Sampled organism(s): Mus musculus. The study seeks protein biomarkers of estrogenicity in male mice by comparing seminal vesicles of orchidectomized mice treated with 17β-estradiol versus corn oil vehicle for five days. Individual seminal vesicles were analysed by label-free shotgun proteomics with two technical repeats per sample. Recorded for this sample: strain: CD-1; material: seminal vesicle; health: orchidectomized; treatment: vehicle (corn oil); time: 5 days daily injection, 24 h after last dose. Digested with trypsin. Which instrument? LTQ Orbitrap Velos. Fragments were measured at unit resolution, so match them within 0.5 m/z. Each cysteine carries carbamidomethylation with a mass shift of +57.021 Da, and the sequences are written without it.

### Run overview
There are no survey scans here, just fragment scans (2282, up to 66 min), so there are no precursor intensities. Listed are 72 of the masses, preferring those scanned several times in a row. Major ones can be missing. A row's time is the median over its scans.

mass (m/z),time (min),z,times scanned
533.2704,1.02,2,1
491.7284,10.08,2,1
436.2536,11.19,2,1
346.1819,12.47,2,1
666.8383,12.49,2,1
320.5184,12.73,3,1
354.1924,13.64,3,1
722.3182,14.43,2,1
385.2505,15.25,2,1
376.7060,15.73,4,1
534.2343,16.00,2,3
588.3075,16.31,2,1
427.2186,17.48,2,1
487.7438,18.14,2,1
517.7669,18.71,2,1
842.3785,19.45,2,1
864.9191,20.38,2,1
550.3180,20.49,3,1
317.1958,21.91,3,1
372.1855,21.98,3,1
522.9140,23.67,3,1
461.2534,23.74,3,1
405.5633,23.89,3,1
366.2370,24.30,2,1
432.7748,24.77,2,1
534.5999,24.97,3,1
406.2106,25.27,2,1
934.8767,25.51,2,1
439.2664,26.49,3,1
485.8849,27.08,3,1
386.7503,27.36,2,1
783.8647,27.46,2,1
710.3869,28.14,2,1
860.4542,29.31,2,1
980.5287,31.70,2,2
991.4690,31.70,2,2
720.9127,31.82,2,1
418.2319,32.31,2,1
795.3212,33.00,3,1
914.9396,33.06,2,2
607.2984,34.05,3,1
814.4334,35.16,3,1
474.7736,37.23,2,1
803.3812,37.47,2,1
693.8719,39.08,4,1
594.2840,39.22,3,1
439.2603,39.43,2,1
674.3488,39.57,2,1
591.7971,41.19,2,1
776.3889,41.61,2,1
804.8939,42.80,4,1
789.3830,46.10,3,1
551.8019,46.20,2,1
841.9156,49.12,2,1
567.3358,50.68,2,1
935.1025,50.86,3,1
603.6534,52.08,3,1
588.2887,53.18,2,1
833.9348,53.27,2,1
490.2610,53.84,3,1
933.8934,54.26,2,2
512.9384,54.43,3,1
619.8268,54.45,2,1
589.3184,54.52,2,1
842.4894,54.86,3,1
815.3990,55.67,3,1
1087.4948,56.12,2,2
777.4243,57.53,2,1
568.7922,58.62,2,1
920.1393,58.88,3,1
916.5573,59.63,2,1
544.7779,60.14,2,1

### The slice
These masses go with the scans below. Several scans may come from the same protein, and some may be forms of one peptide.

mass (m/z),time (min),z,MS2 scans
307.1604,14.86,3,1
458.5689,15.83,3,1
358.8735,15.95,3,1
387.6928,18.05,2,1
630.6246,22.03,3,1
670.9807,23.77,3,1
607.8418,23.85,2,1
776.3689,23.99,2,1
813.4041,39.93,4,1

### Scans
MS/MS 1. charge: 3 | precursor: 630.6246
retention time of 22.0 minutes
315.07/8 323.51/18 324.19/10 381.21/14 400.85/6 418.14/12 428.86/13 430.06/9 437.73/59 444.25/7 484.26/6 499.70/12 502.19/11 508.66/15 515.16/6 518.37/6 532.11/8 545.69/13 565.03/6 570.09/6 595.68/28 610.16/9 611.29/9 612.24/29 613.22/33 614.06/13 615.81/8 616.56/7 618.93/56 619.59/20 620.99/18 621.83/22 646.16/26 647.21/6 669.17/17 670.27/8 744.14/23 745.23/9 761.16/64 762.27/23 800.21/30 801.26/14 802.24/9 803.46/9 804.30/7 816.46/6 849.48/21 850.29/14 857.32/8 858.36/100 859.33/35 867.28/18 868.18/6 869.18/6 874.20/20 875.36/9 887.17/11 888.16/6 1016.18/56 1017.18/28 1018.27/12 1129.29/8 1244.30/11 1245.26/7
Explained peaks:
ion	m/z
y3 +KDR	418.14
y4 +N	532.11
y5 +N	646.16
y5^2+	323.51
y6 +D	761.16
y6^2+	381.21
y7 +I	874.20
y7^2+	437.73
y8^2+ +E	502.19
y9^2+ +S	545.69
b4	570.09
b5 +V	669.17
b6 +M	800.21
b7 +S	887.17
b7^2+	444.25
b8 +E	1016.18
b8^2+	508.66
b9 +I	1129.29
b9^2+	565.03
b10 +D	1244.30
b14^2+	858.36
y4-NH3	515.16
y6-NH3	744.14
y7-NH3	857.32
b8-H2O^2+	499.70
y5 isotope	647.21
b5 isotope	670.27
y6-NH3 isotope	745.23
y6 isotope	762.27
b6 isotope	801.26
y7 isotope	875.36
b7 isotope	888.16
b8 isotope	1017.18
b10 isotope	1245.26
Suggested sequence: M[Oxidation]REHVMSEIDNNKDR, 85% / MREHVM[Oxidation]SEIDNNKDR, 10%
From: Nucleobindin-2 (Nucb2, P81117)

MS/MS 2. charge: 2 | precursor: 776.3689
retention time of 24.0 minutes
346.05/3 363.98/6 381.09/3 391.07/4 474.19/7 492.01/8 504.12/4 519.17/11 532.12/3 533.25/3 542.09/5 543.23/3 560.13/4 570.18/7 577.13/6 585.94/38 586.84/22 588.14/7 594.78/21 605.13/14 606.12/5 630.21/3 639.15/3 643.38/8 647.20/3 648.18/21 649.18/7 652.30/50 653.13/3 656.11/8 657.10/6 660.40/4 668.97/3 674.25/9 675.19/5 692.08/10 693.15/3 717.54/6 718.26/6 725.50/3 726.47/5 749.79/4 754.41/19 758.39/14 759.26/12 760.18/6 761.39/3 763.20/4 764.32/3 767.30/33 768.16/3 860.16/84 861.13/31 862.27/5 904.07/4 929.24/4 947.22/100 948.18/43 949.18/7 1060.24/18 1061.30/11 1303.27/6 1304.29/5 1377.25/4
Explained peaks:
ion	m/z
y4	519.17
y5 +E	648.18
y6 +D	763.20
y7 +P	860.16
y8 +S	947.22
y9 +L	1060.24
y10^2+ +Q	594.78
y11^2+ +D	652.30
b3 +TFD	363.98
b4 +Q	492.01
b5 +L	605.13
b6 +S	692.08
b8 +PD	904.07
y5-H2O	630.21
y8-H2O	929.24
y11-H2O^2+	643.38
b3-H2O	346.05
b5-NH3	588.14
b6-H2O	674.25
a5	577.13
prec-H2O^2+	767.30
b5 isotope	606.12
y5 isotope	649.18
b6 isotope	693.15
y7 isotope	861.13
y8 isotope	948.18
y9 isotope	1061.30
Suggested sequence: TFDQLSPDESKER, 99%
From: Reticulocalbin-1 (Rcn1, Q05186)

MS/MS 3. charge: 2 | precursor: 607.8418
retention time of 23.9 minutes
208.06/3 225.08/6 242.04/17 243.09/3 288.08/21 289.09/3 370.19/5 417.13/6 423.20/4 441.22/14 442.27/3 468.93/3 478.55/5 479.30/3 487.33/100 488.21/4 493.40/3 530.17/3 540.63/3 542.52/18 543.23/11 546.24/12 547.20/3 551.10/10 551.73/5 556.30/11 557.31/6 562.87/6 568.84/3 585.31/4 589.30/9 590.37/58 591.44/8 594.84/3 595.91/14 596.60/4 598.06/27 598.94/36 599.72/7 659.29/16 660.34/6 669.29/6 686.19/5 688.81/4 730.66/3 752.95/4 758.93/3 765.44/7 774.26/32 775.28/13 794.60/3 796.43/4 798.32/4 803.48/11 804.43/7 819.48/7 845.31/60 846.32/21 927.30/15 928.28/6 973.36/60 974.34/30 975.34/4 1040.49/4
Explained peaks:
ion	m/z
y2 +IR	288.08
y3 +E	417.13
y4 +E	546.24
y5 +I	659.29
y6 +D	774.26
y7 +A	845.31
y8 +K	973.36
y8^2+	487.33
y9^2+ +Q	551.10
b2 +LQ	242.04
b3 +K	370.19
b4 +A	441.22
b5 +D	556.30
b6 +I	669.29
b7 +E	798.32
b8 +E	927.30
b9 +I	1040.49
b2-NH3	225.08
b4-H2O	423.20
prec-H2O^2+	598.94
b4 isotope	442.27
y4 isotope	547.20
y5 isotope	660.34
y6 isotope	775.28
y7 isotope	846.32
b8 isotope	928.28
y8 isotope	974.34
Suggested sequence: LQKADIEEIR, 99%
From: Nucleobindin-2 (Nucb2, P81117)

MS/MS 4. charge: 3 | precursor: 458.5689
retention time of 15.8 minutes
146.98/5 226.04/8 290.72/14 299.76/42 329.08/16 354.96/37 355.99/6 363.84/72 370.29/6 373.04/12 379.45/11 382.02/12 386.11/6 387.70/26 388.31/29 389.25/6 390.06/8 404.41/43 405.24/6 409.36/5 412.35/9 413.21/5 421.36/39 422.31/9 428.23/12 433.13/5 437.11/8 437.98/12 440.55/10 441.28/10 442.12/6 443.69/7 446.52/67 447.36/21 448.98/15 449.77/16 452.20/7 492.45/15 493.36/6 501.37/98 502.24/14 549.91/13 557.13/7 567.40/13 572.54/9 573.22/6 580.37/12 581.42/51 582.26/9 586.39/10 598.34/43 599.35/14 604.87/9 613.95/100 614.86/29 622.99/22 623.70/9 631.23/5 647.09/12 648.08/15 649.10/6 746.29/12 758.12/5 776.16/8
Explained peaks:
ion	m/z
y1 +K	146.98
y7^2+	446.52
b5	598.34
b5^2+	299.76
b9^2+	549.91
b5-H2O^2+	290.72
b5 isotope	599.35
Suggested sequence: IQLQDEEELEK, 50% / PDSQSVEENKLK, 20% / anything else, 30%
From: Cytochrome P450 4A12A (Cyp4a12a, Q91WL5), if the peptide is right

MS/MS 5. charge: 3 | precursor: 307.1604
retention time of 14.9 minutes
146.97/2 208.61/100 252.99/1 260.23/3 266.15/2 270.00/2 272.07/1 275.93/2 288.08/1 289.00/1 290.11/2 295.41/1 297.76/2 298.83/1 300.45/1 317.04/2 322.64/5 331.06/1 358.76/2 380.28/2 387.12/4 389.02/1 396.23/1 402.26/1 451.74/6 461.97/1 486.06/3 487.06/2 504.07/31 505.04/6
Explained peaks:
ion	m/z
y3^2+ +IRK	208.61
y5^2+ +ID	322.64
b2 +CD	275.93
b4 +ID	504.07
b6^2+ +IR	387.12
b4-H2O	486.06
b4 isotope	505.04
Suggested sequence: CDIDIRK, 90%
From: Actin, aortic smooth muscle (Acta2, P62737) (or a close relative)

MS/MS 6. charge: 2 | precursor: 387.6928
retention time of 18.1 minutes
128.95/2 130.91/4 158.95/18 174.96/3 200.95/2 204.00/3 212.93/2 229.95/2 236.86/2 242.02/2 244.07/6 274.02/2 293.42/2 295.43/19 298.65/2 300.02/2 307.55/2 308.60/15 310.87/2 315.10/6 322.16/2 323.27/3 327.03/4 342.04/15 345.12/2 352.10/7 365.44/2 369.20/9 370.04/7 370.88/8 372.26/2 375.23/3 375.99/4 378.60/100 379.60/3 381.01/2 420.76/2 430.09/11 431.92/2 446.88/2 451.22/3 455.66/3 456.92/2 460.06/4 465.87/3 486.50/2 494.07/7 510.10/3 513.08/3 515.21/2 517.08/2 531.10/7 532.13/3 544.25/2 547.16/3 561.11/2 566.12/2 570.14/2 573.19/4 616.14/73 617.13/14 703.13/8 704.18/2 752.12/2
Explained peaks:
ion	m/z
y2 +PK	244.07
y3 +A	315.10
y4 +D	430.09
y5 +W	616.14
y5^2+	308.60
y6^2+ +S	352.10
b3 +ASW	345.12
b4 +D	460.06
b5 +A	531.10
b3-H2O	327.03
b5-H2O	513.08
a2	130.91
prec-H2O^2+	378.60
b5 isotope	532.13
y5 isotope	617.13
Suggested sequence: ASWDAPK, 98%
From: Envelope protein (A0A0A0UEG7)

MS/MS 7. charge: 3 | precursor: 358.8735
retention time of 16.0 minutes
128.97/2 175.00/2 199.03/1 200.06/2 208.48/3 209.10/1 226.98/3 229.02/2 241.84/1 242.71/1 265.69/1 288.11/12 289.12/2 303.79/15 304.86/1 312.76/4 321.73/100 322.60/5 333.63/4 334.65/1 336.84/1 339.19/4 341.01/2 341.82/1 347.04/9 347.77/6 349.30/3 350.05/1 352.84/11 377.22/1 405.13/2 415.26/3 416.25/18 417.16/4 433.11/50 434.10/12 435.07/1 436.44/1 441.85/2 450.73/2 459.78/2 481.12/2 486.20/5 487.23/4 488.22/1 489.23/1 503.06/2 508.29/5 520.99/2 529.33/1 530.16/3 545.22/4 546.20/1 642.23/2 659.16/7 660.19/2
Explained peaks:
ion	m/z
y1 +R	175.00
y2 +L	288.11
y3 +K	416.25
y4 +E	545.22
y5^2+ +P	321.73
y7^2+ +FE	459.78
b3 +RFE	433.11
b4 +P	530.16
b5 +E	659.16
prec-H2O^3+	352.84
y3 isotope	417.16
b3 isotope	434.10
y4 isotope	546.20
b5 isotope	660.19
Suggested sequence: RFEPEKLR, 99%
From: Calponin-1 (Cnn1, Q08091)

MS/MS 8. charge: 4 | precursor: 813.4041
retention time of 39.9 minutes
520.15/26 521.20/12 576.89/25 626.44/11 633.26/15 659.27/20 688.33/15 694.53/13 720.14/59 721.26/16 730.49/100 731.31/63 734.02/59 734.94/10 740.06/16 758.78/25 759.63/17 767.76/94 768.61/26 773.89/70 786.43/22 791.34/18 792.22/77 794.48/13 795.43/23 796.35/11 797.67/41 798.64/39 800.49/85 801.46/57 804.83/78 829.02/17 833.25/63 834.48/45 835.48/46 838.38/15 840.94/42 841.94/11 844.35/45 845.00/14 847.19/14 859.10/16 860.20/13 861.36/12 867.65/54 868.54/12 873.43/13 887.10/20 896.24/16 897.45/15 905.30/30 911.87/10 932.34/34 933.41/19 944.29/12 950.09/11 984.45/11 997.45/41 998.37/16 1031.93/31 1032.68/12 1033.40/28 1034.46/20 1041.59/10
Explained peaks:
ion	m/z
y4	520.15
y5 +L	633.26
y6 +S	720.14
y7 +I	833.25
y8 +V	932.34
y9 +T	1033.40
y14^2+	797.67
y22^3+	840.94
b7	859.10
b17^2+	997.45
y18^2+ or b18-H2O^2+	1031.93
y4 isotope	521.20
y6 isotope	721.26
y8 isotope	933.41
y9 isotope	1034.46
Suggested sequence: SCRPNDEACVRDPVHTVSHTVISLPTFR, 99%
From: Fibulin-1 (Fbln1, Q08879)

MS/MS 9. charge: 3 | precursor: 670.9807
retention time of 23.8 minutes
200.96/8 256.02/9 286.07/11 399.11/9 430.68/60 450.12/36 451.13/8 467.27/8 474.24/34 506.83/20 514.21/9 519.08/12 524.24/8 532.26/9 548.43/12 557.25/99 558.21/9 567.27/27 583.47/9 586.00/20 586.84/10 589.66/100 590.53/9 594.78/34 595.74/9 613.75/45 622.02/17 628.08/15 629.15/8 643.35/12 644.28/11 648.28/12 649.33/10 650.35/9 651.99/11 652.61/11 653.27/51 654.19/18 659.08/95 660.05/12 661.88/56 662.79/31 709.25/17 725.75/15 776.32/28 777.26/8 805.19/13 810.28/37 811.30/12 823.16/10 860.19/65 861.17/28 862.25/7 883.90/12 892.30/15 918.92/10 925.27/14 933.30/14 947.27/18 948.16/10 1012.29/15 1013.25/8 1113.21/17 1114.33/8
Relative to scan 2, the neutral mass is about 459.20 Da heavier. Recurring here: scan 2's y5, y7, y8, y10^2+ and y11^2+. Shifted by that mass: scan 2's b3 to 823.16 (b7 here).
Explained peaks:
ion	m/z
y5	648.28
y7 +PD	860.19
y7^2+	430.68
y8 +S	947.27
y8^2+	474.24
y10^2+ +QL	594.78
y11^2+ +D	652.61
y12^2+ +F	725.75
y13^2+ +T	776.32
y15^2+ +SK	883.90
y15^3+	589.66
y16^3+ +D	628.08
b7	823.16
b16^2+	918.92
y2-H2O	286.07
b8-H2O^2+	467.27
b10-H2O^2+	567.27
y7 isotope	861.17
y8 isotope	948.16
Suggested sequence: EDSKTFDQLSPDESKER, 99%
From: Reticulocalbin-1 (Rcn1, Q05186)

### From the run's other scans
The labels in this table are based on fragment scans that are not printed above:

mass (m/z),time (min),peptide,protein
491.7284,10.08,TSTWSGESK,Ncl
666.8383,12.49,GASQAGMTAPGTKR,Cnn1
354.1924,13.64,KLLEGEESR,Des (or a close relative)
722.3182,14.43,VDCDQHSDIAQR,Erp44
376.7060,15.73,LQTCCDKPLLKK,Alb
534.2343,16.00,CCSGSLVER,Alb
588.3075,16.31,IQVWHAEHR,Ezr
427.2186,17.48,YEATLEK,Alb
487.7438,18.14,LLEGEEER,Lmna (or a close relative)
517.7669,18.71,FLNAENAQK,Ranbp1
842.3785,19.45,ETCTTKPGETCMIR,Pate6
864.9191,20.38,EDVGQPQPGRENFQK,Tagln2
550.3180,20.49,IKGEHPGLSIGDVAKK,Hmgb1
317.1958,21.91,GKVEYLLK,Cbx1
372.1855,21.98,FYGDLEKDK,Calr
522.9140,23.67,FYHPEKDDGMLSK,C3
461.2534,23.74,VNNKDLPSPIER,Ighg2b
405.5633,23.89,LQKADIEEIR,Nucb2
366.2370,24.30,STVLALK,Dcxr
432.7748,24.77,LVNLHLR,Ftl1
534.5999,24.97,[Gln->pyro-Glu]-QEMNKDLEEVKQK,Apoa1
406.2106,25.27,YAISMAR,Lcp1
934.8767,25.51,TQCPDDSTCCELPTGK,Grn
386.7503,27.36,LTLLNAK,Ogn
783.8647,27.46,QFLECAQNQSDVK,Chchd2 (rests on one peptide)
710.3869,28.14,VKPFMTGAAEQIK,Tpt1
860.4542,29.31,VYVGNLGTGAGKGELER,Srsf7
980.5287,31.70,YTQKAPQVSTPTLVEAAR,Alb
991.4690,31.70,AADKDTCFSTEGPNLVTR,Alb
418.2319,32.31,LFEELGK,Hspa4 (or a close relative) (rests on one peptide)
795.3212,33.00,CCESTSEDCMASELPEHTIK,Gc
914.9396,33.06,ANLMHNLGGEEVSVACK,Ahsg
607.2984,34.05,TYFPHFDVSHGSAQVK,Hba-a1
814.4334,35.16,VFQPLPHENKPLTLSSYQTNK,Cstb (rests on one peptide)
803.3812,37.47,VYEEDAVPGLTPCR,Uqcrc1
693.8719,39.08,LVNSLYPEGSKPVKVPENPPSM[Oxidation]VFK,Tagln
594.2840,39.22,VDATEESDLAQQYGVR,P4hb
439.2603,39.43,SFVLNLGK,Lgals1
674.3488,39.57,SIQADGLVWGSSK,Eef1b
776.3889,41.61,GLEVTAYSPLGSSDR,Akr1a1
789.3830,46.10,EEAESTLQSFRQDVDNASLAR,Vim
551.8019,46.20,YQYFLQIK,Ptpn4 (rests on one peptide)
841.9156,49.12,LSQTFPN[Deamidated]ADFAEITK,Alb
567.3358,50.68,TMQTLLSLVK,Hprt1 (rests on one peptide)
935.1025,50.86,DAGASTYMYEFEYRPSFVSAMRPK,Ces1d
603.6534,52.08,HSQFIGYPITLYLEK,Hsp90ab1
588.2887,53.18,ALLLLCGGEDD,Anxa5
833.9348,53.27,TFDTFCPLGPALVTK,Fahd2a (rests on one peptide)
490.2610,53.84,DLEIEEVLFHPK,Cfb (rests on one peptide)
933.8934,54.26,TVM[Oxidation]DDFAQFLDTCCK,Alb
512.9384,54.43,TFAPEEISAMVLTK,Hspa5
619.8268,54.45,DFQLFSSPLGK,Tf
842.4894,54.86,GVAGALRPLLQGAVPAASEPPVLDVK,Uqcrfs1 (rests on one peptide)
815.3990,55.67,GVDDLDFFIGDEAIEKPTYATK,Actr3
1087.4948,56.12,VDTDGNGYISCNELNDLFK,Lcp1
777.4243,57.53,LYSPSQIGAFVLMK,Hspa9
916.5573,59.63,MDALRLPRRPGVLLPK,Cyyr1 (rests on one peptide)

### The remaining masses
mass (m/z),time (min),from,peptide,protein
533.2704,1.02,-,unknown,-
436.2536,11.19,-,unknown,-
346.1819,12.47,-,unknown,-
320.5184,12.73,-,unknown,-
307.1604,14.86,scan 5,CDIDIRK,Acta2 (or a close relative)
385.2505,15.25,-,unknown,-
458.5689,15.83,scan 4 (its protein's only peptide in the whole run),IQLQDEEELEK (only a guess),"Cyp4a12a, if the peptide is right (rests on one peptide)"
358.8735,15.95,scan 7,RFEPEKLR,Cnn1
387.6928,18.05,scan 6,ASWDAPK,Envelope protein (A0A0A0UEG7)
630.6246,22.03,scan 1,M[Oxidation]REHVMSEIDNNKDR (site uncertain),Nucb2
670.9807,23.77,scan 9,EDSKTFDQLSPDESKER,Rcn1
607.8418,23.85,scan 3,LQKADIEEIR,Nucb2
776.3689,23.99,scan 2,TFDQLSPDESKER,Rcn1
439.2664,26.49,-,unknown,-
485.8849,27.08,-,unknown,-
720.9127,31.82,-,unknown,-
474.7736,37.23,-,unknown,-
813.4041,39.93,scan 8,SCRPNDEACVRDPVHTVSHTVISLPTFR,Fbln1
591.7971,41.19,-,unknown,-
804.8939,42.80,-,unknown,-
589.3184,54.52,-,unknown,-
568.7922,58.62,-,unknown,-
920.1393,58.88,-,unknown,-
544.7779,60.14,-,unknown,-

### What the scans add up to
- Scans 1 and 3: 2 peptides of Nucleobindin-2 (Nucb2, P81117). These scans cover residues 75-84 and 297-311 of its 420 residues.
- Scans 2 and 9: 2 peptides of Reticulocalbin-1 (Rcn1, Q05186). These scans cover residues 61-77 of its 325 residues.